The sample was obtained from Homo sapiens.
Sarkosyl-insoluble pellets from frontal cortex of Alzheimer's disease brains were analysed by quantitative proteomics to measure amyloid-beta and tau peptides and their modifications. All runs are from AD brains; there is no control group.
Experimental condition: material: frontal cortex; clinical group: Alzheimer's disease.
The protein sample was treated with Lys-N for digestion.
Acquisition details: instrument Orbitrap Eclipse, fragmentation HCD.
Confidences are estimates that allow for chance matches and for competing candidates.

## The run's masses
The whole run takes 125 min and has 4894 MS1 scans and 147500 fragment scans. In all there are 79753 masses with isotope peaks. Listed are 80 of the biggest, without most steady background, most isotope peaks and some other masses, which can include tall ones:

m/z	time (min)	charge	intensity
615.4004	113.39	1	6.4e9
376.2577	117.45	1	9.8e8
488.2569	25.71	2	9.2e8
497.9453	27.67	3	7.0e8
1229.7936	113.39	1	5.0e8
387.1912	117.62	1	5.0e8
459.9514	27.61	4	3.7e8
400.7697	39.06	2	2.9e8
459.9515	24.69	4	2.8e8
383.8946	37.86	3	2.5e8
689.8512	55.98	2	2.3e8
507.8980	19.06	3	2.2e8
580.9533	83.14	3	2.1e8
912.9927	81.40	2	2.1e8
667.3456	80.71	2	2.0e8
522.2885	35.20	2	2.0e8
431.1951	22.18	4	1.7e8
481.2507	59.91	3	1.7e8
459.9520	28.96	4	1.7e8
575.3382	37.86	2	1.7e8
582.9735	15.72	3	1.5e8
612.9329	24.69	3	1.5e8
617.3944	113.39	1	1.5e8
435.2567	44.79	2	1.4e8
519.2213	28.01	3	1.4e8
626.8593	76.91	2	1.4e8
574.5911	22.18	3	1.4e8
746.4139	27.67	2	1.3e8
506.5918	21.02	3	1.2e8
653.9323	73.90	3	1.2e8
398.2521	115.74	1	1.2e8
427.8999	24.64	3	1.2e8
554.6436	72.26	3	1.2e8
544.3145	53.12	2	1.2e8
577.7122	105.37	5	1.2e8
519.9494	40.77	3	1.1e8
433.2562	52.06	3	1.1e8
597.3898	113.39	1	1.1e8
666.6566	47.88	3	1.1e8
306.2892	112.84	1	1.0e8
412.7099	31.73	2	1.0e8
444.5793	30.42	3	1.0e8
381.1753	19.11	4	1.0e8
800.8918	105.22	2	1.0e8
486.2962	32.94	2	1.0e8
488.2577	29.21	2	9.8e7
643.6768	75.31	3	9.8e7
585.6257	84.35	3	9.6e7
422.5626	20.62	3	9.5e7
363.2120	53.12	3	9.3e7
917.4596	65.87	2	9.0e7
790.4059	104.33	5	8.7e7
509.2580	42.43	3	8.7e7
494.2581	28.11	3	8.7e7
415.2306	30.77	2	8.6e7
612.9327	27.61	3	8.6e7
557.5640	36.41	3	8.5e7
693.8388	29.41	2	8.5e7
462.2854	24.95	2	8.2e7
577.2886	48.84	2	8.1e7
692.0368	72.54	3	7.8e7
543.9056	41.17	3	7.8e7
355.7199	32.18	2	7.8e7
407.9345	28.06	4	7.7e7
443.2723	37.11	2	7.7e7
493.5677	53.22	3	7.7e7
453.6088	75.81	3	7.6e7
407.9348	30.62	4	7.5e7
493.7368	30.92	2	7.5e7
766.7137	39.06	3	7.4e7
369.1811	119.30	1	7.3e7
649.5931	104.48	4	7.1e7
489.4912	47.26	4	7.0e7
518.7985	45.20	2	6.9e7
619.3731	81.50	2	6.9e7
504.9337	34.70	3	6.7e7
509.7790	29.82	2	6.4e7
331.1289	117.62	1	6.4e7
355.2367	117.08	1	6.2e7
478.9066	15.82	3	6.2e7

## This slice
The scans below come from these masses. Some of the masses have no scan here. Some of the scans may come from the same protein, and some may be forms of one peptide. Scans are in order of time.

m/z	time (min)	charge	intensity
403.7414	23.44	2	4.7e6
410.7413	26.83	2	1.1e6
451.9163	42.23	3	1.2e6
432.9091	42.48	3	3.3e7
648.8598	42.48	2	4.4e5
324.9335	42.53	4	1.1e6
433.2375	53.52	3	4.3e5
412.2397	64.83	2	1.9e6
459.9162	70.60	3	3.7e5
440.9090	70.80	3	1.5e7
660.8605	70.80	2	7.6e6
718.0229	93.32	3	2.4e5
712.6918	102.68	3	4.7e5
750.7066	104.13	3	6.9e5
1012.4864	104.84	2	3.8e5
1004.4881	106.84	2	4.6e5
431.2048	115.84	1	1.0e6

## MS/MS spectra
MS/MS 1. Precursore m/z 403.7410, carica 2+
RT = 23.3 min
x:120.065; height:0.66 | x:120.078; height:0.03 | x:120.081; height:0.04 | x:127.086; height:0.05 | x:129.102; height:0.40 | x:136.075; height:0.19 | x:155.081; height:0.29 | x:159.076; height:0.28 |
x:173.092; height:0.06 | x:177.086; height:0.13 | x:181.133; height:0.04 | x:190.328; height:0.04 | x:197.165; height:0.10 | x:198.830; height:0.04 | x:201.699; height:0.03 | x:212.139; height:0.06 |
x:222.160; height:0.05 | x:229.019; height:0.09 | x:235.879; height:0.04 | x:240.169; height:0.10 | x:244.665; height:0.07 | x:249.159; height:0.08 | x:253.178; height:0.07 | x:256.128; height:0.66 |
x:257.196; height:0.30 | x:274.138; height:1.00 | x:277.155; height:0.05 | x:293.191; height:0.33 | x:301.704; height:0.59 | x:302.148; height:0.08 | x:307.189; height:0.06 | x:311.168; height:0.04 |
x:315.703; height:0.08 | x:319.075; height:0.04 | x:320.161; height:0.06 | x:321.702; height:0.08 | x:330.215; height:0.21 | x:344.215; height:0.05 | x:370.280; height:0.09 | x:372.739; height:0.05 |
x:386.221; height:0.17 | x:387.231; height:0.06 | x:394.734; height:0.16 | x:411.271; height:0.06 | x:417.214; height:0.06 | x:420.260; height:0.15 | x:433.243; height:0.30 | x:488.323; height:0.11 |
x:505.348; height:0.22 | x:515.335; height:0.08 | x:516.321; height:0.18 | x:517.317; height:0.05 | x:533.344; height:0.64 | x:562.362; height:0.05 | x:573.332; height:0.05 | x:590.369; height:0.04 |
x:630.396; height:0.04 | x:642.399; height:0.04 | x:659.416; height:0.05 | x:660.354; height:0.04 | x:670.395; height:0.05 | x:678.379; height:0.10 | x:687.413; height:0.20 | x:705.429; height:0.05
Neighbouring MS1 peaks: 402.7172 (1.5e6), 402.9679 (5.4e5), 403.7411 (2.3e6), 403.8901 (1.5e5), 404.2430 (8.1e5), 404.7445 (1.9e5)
Proposed peptide: KKYIPGT
Match probability: 0.99
Protein: Cytochrome c (CYCS, P99999)
Labelled peaks: [(120.065, "y1"), (127.086, "internal PG-CO"), (136.075, "Y immonium"), (155.081, "internal PG"), (159.076, "y2-H2O"), (177.086, "y2"), (240.169, "b2-NH3"), (249.159, "internal YI-CO"), (256.128, "y3-H2O"), (257.196, "b2"), (274.138, "y3"), (277.155, "internal YI"), (307.189, "b5-NH3++"), (315.703, "b5++"), (344.215, "b6++"), (394.734, "prec-H2O++"), (420.260, "b3"), (505.348, "a4"), (515.335, "b4-H2O"), (516.321, "b4-NH3"), (533.344, "b4"), (630.396, "b5"), (670.395, "b6-NH3"), (678.379, "y6"), (687.413, "b6")]

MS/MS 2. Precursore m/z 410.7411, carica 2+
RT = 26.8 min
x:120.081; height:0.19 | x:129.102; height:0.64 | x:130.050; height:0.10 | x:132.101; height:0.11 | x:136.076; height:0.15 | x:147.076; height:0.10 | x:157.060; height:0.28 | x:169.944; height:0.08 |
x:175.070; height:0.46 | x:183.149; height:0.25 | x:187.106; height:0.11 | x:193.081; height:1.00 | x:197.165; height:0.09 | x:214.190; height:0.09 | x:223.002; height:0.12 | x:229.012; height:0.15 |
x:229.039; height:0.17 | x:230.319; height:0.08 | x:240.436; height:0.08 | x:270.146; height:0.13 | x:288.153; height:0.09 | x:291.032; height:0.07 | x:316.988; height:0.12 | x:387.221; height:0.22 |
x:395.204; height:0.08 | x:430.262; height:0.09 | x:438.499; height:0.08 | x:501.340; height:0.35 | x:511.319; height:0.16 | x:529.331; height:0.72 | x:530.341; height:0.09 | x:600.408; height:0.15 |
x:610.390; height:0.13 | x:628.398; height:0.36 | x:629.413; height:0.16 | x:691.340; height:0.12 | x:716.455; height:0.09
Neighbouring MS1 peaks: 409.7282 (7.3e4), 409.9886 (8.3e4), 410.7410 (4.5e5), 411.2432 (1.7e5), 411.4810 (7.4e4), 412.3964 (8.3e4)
Proposed peptide: KISTVVSS
Match probability: 0.70
Protein: Signal recognition particle 14 kDa protein (SRP14, P37108), if the peptide is right
Labelled peaks: [(175.070, "y2-H2O"), (187.106, "internal VS"), (193.081, "y2"), (214.190, "a2"), (270.146, "internal STV-H2O"), (288.153, "internal STV"), (387.221, "internal STVV"), (430.262, "b4"), (501.340, "a5"), (511.319, "b5-H2O"), (529.331, "b5"), (600.408, "a6"), (610.390, "b6-H2O"), (628.398, "b6")]

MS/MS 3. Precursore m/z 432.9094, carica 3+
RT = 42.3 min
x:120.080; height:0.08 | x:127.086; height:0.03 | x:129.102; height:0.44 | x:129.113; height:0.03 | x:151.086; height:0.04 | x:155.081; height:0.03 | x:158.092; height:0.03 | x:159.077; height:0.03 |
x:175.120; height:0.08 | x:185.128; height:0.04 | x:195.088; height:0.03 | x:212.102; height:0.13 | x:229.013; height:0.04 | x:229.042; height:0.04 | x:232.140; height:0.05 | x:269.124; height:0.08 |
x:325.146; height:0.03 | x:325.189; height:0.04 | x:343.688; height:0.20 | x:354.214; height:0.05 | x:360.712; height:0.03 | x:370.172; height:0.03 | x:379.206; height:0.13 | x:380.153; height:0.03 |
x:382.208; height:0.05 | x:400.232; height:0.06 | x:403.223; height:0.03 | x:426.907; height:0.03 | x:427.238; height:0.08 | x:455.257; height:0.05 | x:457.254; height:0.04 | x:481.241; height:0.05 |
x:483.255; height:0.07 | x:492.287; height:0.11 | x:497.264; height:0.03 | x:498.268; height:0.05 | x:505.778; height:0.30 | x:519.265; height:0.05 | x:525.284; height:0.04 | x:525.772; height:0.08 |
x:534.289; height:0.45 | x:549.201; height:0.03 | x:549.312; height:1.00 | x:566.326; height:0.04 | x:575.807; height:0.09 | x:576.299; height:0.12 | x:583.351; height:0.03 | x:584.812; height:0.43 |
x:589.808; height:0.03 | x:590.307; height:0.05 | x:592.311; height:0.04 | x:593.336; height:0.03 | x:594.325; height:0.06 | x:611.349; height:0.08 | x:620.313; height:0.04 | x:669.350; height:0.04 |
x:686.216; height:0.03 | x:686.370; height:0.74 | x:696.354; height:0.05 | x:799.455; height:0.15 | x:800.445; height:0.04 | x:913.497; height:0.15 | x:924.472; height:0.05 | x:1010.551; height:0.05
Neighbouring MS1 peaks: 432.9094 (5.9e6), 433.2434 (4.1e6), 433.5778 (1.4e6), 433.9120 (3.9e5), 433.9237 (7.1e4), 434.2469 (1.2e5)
Proposed peptide: KTGPNLHGLFGR
Match probability: 0.99
Protein: Cytochrome c (CYCS, P99999)
Labelled peaks: [(120.080, "F immonium"), (127.086, "internal GP-CO"), (129.113, "R immonium"), (155.081, "internal GP"), (158.092, "y1-NH3"), (159.077, "internal TG"), (175.120, "y1"), (195.088, "internal HG"), (212.102, "internal PN"), (232.140, "y2"), (269.124, "internal GPN"), (325.189, "internal PNL"), (343.688, "y6++"), (370.172, "internal TGPN"), (379.206, "y3"), (382.208, "internal GPNL"), (400.232, "y7++"), (403.223, "b8++"), (426.907, "prec-H2O+++"), (427.238, "prec-NH3+++"), (457.254, "y8++"), (481.241, "b5-NH3"), (492.287, "y4"), (497.264, "y9-NH3++"), (498.268, "b5"), (505.778, "y9++"), (519.265, "internal PNLHG"), (525.772, "y10-NH3++"), (534.289, "y10++"), (549.312, "y5"), (575.807, "y11-H2O++"), (576.299, "y11-NH3++"), (583.351, "a6"), (584.812, "y11++"), (593.336, "b6-H2O"), (594.325, "b6-NH3"), (611.349, "b6"), (669.350, "y6-NH3"), (686.370, "y6"), (799.455, "y7"), (913.497, "y8"), (1010.551, "y9")]

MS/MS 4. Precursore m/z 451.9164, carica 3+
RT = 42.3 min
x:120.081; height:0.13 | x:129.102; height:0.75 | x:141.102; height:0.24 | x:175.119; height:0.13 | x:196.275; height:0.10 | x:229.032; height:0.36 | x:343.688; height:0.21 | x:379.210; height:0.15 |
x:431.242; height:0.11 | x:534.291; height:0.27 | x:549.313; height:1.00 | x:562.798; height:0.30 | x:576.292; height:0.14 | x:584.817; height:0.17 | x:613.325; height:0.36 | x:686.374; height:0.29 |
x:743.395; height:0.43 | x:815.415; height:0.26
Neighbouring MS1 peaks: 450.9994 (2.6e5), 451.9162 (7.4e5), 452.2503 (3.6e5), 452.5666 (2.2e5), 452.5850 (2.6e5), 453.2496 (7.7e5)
Relative to scan 3, this peptide measures about 57.02 Da heavier. Shared peaks include that scan's y1, y3 and y5. Shifted by that mass, divided by the ion's charge: scan 3's y6 to 743.395, y9++ to 534.291, y10++ to 562.798, y11++ to 613.325.
Proposed peptide: KTGPNLH(cam)GLFGR
Match probability: 0.60
Protein: Cytochrome c (CYCS, P99999), if the peptide is right
Labelled peaks: [(120.081, "F immonium"), (175.119, "y1"), (379.210, "y3"), (534.291, "y9++"), (549.313, "y5"), (562.798, "y10++"), (576.292, "internal PNLH(cam)G"), (613.325, "y11++"), (743.395, "y6")]

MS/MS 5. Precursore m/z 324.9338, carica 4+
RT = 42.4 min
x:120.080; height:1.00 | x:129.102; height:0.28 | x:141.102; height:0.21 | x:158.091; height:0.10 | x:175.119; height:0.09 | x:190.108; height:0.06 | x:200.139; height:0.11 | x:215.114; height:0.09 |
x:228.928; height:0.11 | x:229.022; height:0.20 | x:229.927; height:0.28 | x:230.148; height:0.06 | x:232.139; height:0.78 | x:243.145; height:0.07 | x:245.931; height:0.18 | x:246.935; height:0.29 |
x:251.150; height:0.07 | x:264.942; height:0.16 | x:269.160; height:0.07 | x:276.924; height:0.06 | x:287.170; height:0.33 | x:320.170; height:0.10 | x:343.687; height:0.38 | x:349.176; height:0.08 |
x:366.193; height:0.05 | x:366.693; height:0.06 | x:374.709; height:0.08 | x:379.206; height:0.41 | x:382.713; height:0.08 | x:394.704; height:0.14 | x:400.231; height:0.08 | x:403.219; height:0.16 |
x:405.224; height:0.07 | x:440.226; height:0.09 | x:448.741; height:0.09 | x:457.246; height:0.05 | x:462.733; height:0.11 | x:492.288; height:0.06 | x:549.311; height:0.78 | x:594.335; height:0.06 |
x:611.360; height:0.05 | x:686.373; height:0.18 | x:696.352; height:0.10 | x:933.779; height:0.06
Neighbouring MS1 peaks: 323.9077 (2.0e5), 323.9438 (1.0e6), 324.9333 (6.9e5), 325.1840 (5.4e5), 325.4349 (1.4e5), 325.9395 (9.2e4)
Same neutral mass as scan 3, in a different charge state and at about the same time. Shared peaks include that scan's y2, y3, y4, y5, y6, y6++, y7++ and y8++.
Proposed peptide: KTGPNLHGLFGR
Match probability: 0.99
Protein: Cytochrome c (CYCS, P99999)
Labelled peaks: [(120.080, "F immonium"), (158.091, "y1-NH3"), (175.119, "y1"), (190.108, "y3++"), (215.114, "y2-NH3"), (230.148, "b2"), (232.139, "y2"), (251.150, "internal LH"), (269.160, "b3-H2O"), (287.170, "b3"), (343.687, "y6++"), (366.193, "b7-NH3++"), (374.709, "b7++"), (379.206, "y3"), (394.704, "b8-NH3++"), (400.231, "y7++"), (403.219, "b8++"), (448.741, "y8-NH3++"), (457.246, "y8++"), (492.288, "y4"), (549.311, "y5"), (594.335, "b6-NH3"), (611.360, "b6"), (686.373, "y6")]

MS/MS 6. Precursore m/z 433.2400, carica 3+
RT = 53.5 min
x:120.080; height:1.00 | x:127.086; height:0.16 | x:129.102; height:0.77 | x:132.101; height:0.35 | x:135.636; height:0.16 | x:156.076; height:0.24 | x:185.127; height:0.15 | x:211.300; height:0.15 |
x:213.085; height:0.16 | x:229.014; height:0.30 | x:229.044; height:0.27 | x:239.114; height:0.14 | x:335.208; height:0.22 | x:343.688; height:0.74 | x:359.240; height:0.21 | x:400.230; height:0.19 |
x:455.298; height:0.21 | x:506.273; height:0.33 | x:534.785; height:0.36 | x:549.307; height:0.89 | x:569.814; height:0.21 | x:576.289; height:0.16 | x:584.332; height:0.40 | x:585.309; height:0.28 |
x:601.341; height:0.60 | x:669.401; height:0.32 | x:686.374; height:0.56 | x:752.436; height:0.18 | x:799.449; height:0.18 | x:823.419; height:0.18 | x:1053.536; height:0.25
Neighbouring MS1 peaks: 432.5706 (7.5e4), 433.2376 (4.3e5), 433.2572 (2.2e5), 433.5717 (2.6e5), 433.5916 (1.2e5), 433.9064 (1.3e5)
Against scan 3, this peptide measures about 0.99 Da heavier. The peaks in common include scan 3's y5, y6, y6++, y7 and y7++. Moved by the same mass, divided by the ion's charge: scan 3's y9++ to 506.273, y10++ to 534.785, y11++ to 585.309.
Proposed peptide: KTGPN(deam)LHGLFGR
Match probability: 0.90
Protein: Cytochrome c (CYCS, P99999)
Labelled peaks: [(120.080, "F immonium"), (213.085, "internal PN(deam)"), (343.688, "y6++"), (400.230, "y7++"), (506.273, "y9++"), (534.785, "y10++"), (549.307, "y5"), (585.309, "y11++"), (686.374, "y6"), (799.449, "y7")]

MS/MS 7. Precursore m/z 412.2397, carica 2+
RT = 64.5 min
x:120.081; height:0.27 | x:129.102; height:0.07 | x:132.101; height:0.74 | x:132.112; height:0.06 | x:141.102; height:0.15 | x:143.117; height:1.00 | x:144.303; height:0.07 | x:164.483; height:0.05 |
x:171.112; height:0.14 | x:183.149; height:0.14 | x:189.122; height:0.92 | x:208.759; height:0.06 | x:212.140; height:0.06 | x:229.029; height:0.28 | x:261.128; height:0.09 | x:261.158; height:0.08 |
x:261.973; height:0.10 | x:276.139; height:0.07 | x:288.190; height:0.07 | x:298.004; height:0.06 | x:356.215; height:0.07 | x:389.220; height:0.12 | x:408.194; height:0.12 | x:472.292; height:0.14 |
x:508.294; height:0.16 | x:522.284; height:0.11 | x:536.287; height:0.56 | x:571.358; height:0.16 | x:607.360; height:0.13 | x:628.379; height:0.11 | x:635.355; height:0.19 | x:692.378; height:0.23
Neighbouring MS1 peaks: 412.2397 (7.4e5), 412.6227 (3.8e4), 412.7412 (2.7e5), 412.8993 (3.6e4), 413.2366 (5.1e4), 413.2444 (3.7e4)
Proposed peptide: KM(ox)IFVGI
Match probability: 0.99
Protein: Cytochrome c (CYCS, P99999)
Labelled peaks: [(120.081, "F immonium"), (132.101, "y1"), (171.112, "y2-H2O"), (189.122, "y2"), (212.140, "b2-CH4SO"), (261.128, "internal M(ox)I"), (261.158, "internal IF"), (276.139, "b2"), (288.190, "y3"), (389.220, "b3"), (408.194, "internal M(ox)IF"), (472.292, "b4-CH4SO"), (508.294, "a4"), (536.287, "b4"), (571.358, "b5-CH4SO"), (607.360, "a5"), (628.379, "b6-CH4SO"), (635.355, "b5"), (692.378, "b6")]

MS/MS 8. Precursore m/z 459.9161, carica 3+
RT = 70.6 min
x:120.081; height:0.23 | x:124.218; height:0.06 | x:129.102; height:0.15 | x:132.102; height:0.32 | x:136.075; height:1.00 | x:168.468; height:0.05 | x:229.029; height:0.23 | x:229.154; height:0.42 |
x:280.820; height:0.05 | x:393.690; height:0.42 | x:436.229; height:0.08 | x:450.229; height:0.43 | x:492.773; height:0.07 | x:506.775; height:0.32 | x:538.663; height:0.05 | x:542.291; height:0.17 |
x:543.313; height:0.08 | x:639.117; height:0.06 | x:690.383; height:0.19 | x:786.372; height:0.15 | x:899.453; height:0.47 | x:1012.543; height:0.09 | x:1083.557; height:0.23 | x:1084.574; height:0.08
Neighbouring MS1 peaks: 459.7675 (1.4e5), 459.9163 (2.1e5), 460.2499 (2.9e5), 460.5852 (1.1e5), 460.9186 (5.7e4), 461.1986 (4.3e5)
Proposed peptide: KEERAD(cam)LIAYL
Match probability: 0.25
Alternatives: KE(cam)ERADLIAYL 0.20; KEE(cam)RADLIAYL 0.20
Protein: Cytochrome c (CYCS, P99999), if the peptide is right
Labelled peaks for the leading candidate: [(132.102, "y1"), (136.075, "Y immonium"), (393.690, "b6++"), (450.229, "b7++"), (506.775, "b8++"), (542.291, "b9++"), (786.372, "b6"), (899.453, "b7"), (1012.543, "b8")]

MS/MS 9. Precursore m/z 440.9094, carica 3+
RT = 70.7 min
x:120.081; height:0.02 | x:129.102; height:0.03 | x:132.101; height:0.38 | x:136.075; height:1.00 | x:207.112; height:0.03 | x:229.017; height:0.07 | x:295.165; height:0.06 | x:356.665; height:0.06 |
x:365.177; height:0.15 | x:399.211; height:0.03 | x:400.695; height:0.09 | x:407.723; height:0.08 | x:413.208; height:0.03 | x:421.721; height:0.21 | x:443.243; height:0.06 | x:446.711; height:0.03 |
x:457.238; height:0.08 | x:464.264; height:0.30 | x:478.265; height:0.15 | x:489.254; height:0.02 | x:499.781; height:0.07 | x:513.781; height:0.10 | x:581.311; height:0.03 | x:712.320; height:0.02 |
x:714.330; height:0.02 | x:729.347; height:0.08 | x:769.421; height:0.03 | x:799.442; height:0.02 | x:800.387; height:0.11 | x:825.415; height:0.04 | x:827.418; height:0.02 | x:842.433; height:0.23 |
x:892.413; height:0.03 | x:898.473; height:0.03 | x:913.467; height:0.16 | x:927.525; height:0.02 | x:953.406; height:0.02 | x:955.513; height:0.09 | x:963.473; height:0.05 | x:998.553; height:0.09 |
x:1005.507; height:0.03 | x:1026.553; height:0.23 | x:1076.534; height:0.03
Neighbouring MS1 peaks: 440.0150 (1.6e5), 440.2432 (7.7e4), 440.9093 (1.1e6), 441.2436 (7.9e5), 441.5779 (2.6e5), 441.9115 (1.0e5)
Proposed peptide: KEERADLIAYL
Match probability: 0.99
Protein: Cytochrome c (CYCS, P99999)
Labelled peaks: [(132.101, "y1"), (136.075, "Y immonium"), (295.165, "y2"), (356.665, "b6-NH3++"), (365.177, "b6++"), (413.208, "b7-NH3++"), (421.721, "b7++"), (478.265, "b8++"), (513.781, "b9++"), (712.320, "b6-NH3"), (729.347, "b6"), (825.415, "b7-NH3"), (842.433, "b7"), (927.525, "a8"), (955.513, "b8"), (998.553, "a9"), (1026.553, "b9")]

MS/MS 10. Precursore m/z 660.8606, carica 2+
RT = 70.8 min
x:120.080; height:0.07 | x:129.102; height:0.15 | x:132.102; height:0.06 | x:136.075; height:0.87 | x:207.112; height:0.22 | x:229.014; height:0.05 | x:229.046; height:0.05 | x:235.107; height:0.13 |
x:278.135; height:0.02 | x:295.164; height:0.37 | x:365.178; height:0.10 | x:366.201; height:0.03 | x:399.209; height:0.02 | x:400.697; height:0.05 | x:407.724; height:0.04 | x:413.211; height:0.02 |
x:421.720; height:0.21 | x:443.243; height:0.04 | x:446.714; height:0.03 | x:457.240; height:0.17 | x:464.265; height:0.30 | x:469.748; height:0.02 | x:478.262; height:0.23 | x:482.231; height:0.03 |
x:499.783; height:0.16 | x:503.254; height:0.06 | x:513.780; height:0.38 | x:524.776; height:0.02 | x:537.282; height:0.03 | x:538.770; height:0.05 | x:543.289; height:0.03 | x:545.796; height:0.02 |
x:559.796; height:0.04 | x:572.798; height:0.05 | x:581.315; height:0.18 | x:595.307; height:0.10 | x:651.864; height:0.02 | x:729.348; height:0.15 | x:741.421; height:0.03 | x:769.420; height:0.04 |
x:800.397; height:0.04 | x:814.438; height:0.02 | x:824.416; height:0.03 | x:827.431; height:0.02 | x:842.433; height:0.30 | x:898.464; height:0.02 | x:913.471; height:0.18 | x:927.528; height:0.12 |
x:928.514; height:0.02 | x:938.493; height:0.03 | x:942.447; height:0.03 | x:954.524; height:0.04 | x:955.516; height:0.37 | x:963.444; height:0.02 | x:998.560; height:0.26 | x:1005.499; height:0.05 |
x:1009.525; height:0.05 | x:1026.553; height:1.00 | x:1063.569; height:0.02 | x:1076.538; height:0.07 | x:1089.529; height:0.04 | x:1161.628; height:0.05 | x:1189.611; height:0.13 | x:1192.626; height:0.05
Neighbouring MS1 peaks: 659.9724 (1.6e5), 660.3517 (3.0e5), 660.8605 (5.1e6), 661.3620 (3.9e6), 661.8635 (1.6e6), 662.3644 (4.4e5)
The same neutral mass as scan 9, in a different charge state and at about the same time. Recurring here: that scan's b7, b7++, b8, b8++, b9, b9++, y1 and y2.
Proposed peptide: KEERADLIAYL
Match probability: 0.99
Protein: Cytochrome c (CYCS, P99999)
Labelled peaks: [(132.102, "y1"), (136.075, "Y immonium"), (207.112, "internal AY-CO"), (235.107, "internal AY"), (295.164, "y2"), (365.178, "b6++"), (366.201, "y3"), (413.211, "b7-NH3++"), (421.720, "b7++"), (469.748, "b8-NH3++"), (478.262, "b8++"), (513.780, "b9++"), (543.289, "b4"), (595.307, "b10++"), (729.348, "b6"), (814.438, "a7"), (824.416, "b7-H2O"), (842.433, "b7"), (927.528, "a8"), (938.493, "b8-NH3"), (955.516, "b8"), (998.560, "a9"), (1009.525, "b9-NH3"), (1026.553, "b9"), (1063.569, "y9"), (1161.628, "a10"), (1189.611, "b10")]

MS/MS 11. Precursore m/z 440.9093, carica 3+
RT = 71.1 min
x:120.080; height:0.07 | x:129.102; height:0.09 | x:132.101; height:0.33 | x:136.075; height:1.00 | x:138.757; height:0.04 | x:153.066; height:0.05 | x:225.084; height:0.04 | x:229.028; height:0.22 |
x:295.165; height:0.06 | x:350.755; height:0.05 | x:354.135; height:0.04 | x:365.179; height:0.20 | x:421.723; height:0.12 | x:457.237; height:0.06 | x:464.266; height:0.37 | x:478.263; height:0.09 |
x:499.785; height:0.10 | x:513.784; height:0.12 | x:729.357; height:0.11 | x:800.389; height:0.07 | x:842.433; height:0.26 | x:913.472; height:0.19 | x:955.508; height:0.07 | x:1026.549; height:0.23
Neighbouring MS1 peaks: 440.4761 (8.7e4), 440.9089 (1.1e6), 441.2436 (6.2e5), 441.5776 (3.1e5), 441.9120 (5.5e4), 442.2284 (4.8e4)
The same precursor as scan 9 and at about the same time. The peaks in common include that scan's b7, b7++, b8, b8++, b9, b9++, y1 and y2.
Proposed peptide: KEERADLIAYL
Match probability: 0.99
Protein: Cytochrome c (CYCS, P99999)
Labelled peaks: [(132.101, "y1"), (136.075, "Y immonium"), (295.165, "y2"), (365.179, "b6++"), (421.723, "b7++"), (478.263, "b8++"), (513.784, "b9++"), (729.357, "b6"), (842.433, "b7"), (955.508, "b8"), (1026.549, "b9")]

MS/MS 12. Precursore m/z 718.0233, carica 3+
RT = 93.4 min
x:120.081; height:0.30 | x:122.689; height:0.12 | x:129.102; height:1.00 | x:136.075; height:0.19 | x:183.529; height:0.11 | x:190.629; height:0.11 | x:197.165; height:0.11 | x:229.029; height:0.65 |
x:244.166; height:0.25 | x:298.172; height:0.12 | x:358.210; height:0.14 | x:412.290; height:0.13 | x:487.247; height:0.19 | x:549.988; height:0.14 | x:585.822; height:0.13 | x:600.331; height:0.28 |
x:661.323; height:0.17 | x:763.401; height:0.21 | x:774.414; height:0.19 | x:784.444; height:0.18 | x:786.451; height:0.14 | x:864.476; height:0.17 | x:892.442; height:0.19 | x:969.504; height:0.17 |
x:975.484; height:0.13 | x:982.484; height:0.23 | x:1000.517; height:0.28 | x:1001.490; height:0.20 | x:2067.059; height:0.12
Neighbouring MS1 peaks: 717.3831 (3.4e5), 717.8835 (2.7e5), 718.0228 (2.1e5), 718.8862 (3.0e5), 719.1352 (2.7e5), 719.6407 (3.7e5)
Proposed peptide: KGIIWGEDTLM(ox)EYLENPK
Match probability: 0.99
Protein: Cytochrome c (CYCS, P99999)
Labelled peaks: [(129.102, "y1-H2O"), (136.075, "Y immonium"), (244.166, "y2"), (358.210, "y3"), (412.290, "b4"), (487.247, "y4"), (600.331, "y5"), (763.401, "y6"), (784.444, "b7"), (892.442, "y7"), (975.484, "y8-CH4SO"), (982.484, "b9-H2O"), (1000.517, "b9")]

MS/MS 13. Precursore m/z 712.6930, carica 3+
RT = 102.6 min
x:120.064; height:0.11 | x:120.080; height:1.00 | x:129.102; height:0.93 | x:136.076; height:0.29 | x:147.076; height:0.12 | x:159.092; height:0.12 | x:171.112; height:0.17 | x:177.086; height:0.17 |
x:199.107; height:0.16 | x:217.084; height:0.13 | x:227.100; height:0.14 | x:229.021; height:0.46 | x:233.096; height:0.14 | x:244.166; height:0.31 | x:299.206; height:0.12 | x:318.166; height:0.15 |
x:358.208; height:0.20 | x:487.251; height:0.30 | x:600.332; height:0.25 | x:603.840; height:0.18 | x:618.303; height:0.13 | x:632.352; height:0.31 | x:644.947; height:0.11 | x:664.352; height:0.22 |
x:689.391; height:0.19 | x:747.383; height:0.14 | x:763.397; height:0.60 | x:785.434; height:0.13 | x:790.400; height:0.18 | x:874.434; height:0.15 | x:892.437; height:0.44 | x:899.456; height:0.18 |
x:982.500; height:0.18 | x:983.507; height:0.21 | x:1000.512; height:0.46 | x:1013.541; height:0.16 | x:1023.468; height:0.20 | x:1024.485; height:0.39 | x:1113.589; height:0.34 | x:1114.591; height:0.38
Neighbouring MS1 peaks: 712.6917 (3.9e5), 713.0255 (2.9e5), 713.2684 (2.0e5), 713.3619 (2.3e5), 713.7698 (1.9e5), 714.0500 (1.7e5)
Against scan 12, the neutral mass is about 15.99 Da lighter. The peaks in common include scan 12's b9, y2, y3, y4, y5, y6 and y7.
Proposed peptide: KGIIWGEDTLMEYLENPK
Match probability: 0.99
Protein: Cytochrome c (CYCS, P99999)
Labelled peaks: [(129.102, "y1-H2O"), (136.076, "Y immonium"), (159.092, "W immonium"), (244.166, "y2"), (299.206, "b3"), (358.208, "y3"), (487.251, "y4"), (600.332, "y5"), (763.397, "y6"), (874.434, "y7-H2O"), (892.437, "y7"), (899.456, "b8"), (982.500, "b9-H2O"), (983.507, "b9-H2O M+1"), (1000.512, "b9"), (1023.468, "y8"), (1113.589, "b10"), (1114.591, "b10 M+1")]

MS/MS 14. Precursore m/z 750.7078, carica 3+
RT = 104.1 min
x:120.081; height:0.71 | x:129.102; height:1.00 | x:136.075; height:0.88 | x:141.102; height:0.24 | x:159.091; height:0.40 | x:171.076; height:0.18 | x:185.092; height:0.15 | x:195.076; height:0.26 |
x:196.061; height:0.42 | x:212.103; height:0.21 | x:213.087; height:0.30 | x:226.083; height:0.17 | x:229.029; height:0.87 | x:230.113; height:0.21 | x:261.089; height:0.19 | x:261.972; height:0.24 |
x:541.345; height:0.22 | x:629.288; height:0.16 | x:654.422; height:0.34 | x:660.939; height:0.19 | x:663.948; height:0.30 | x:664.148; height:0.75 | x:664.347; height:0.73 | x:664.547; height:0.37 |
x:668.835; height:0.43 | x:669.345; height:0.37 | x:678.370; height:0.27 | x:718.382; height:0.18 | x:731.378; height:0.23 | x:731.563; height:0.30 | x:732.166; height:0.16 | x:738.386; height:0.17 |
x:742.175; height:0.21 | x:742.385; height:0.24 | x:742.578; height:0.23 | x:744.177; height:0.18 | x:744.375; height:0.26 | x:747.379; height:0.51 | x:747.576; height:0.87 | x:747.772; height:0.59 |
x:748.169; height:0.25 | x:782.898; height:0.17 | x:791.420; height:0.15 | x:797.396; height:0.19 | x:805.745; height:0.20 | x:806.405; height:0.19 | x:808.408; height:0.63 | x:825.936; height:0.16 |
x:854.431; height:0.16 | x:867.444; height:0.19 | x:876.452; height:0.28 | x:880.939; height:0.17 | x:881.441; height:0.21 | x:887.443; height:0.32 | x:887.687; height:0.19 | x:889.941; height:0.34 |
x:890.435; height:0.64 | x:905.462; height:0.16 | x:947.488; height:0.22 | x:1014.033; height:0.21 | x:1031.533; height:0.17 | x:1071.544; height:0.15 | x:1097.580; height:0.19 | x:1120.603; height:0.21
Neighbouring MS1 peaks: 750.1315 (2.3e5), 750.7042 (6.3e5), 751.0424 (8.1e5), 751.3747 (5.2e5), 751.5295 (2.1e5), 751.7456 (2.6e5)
Proposed peptide: KNKGIIWGEDTLMEYLENP
Match probability: 0.90
Protein: Cytochrome c (CYCS, P99999)
Labelled peaks: [(136.075, "Y immonium"), (159.091, "W immonium"), (212.103, "y2-H2O"), (213.087, "y2-NH3"), (230.113, "y2"), (541.345, "b5"), (654.422, "b6"), (678.370, "b12++"), (808.408, "b14++"), (880.939, "b15-H2O++"), (881.441, "b15-H2O++ M+1"), (889.941, "b15++"), (890.435, "b15++ M+1")]

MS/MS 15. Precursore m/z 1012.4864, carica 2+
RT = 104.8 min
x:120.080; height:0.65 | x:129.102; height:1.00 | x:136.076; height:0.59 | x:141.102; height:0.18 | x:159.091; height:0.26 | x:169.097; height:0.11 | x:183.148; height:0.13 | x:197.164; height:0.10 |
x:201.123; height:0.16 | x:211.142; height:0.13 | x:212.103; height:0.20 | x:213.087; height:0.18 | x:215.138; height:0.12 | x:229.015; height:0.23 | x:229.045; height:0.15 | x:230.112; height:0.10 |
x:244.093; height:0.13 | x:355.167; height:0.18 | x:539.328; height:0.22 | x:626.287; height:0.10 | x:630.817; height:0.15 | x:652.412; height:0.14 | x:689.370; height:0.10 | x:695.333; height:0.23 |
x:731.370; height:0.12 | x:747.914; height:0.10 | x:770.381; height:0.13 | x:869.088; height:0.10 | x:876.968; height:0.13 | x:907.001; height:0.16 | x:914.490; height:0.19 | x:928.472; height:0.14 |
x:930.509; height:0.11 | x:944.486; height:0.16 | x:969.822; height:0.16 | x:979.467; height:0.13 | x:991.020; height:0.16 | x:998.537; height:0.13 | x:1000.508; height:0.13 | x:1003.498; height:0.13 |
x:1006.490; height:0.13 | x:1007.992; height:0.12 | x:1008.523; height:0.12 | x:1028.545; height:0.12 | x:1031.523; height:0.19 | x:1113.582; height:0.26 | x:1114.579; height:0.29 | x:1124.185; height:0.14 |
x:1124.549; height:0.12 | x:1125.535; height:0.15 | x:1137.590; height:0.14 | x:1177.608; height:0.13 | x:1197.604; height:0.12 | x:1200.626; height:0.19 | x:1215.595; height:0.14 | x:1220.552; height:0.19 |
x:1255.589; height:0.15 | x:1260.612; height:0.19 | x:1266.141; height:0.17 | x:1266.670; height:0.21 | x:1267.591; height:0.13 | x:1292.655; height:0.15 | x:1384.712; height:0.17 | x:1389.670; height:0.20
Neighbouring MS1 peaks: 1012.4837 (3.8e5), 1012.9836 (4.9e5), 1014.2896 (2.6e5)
Proposed peptide: KGIIWGEDTLM(ox)EYLENP
Match probability: 0.90
Protein: Cytochrome c (CYCS, P99999)
Labelled peaks: [(136.076, "Y immonium"), (159.091, "W immonium"), (169.097, "b2-NH3"), (212.103, "y2-H2O"), (213.087, "y2-NH3"), (230.112, "y2"), (630.817, "b11++"), (695.333, "b12++"), (1000.508, "b9"), (1003.498, "prec-H2O++"), (1113.582, "b10"), (1114.579, "b10 M+1"), (1125.535, "y9"), (1260.612, "b11"), (1389.670, "b12")]

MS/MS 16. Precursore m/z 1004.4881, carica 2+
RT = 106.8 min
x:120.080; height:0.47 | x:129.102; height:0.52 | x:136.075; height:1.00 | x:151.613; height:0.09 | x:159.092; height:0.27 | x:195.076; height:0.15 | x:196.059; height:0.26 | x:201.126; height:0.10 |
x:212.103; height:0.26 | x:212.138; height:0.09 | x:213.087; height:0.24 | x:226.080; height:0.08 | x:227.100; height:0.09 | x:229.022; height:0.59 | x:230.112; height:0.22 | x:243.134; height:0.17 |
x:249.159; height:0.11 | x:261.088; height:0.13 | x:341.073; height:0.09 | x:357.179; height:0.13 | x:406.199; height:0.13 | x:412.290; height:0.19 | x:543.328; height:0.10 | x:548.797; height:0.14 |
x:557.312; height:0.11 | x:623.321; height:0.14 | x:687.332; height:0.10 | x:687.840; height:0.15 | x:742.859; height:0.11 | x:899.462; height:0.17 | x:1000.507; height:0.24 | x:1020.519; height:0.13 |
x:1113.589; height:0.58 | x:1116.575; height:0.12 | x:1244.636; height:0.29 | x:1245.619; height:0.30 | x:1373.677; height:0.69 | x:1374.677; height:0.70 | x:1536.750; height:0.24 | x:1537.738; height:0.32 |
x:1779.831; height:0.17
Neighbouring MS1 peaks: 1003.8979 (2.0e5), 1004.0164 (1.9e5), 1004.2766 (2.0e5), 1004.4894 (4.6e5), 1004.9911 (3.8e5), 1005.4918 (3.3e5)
Compared with scan 15, this peptide measures about 16.00 Da lighter. Recurring here: scan 15's b9, b10 and y2. Moved by the same mass, divided by the ion's charge: scan 15's b11 to 1244.636, b12 to 1373.677, b12++ to 687.332.
Proposed peptide: KGIIWGEDTLMEYLENP
Match probability: 0.99
Protein: Cytochrome c (CYCS, P99999)
Labelled peaks: [(136.075, "Y immonium"), (159.092, "W immonium"), (212.103, "y2-H2O"), (213.087, "y2-NH3"), (230.112, "y2"), (243.134, "internal LE"), (261.088, "internal ME"), (406.199, "internal EYL"), (412.290, "b4"), (687.332, "b12++"), (687.840, "b12++ M+1"), (899.462, "b8"), (1000.507, "b9"), (1113.589, "b10"), (1244.636, "b11"), (1373.677, "b12"), (1374.677, "b12 M+1"), (1536.750, "b13")]

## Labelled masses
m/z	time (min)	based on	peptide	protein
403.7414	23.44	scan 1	KKYIPGT	CYCS
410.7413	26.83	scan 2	KISTVVSS (uncertain)	SRP14, if the peptide is right
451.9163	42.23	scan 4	KTGPNLH(cam)GLFGR (uncertain)	CYCS, if the peptide is right
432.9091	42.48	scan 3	KTGPNLHGLFGR	CYCS
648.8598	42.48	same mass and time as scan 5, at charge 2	KTGPNLHGLFGR	CYCS
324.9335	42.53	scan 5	KTGPNLHGLFGR	CYCS
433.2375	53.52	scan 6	KTGPN(deam)LHGLFGR	CYCS
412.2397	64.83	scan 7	KM(ox)IFVGI	CYCS
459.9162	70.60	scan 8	KEERAD(cam)LIAYL (only a guess)	CYCS, if the peptide is right
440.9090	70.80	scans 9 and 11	KEERADLIAYL	CYCS
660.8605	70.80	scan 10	KEERADLIAYL	CYCS
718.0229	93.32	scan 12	KGIIWGEDTLM(ox)EYLENPK	CYCS
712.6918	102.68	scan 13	KGIIWGEDTLMEYLENPK	CYCS
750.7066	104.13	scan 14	KNKGIIWGEDTLMEYLENP	CYCS
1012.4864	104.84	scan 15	KGIIWGEDTLM(ox)EYLENP	CYCS
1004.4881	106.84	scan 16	KGIIWGEDTLMEYLENP	CYCS
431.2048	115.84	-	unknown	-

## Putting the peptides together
- Scans 1, 3, 5, 6, 7, 9, 10, 11, 12, 13, 14, 15 and 16: 7 peptides of Cytochrome c (CYCS, P99999). These scans cover residues 28-39, 54-86 and 89-99 of its 105 residues. Scans 4 and 8 may belong here too.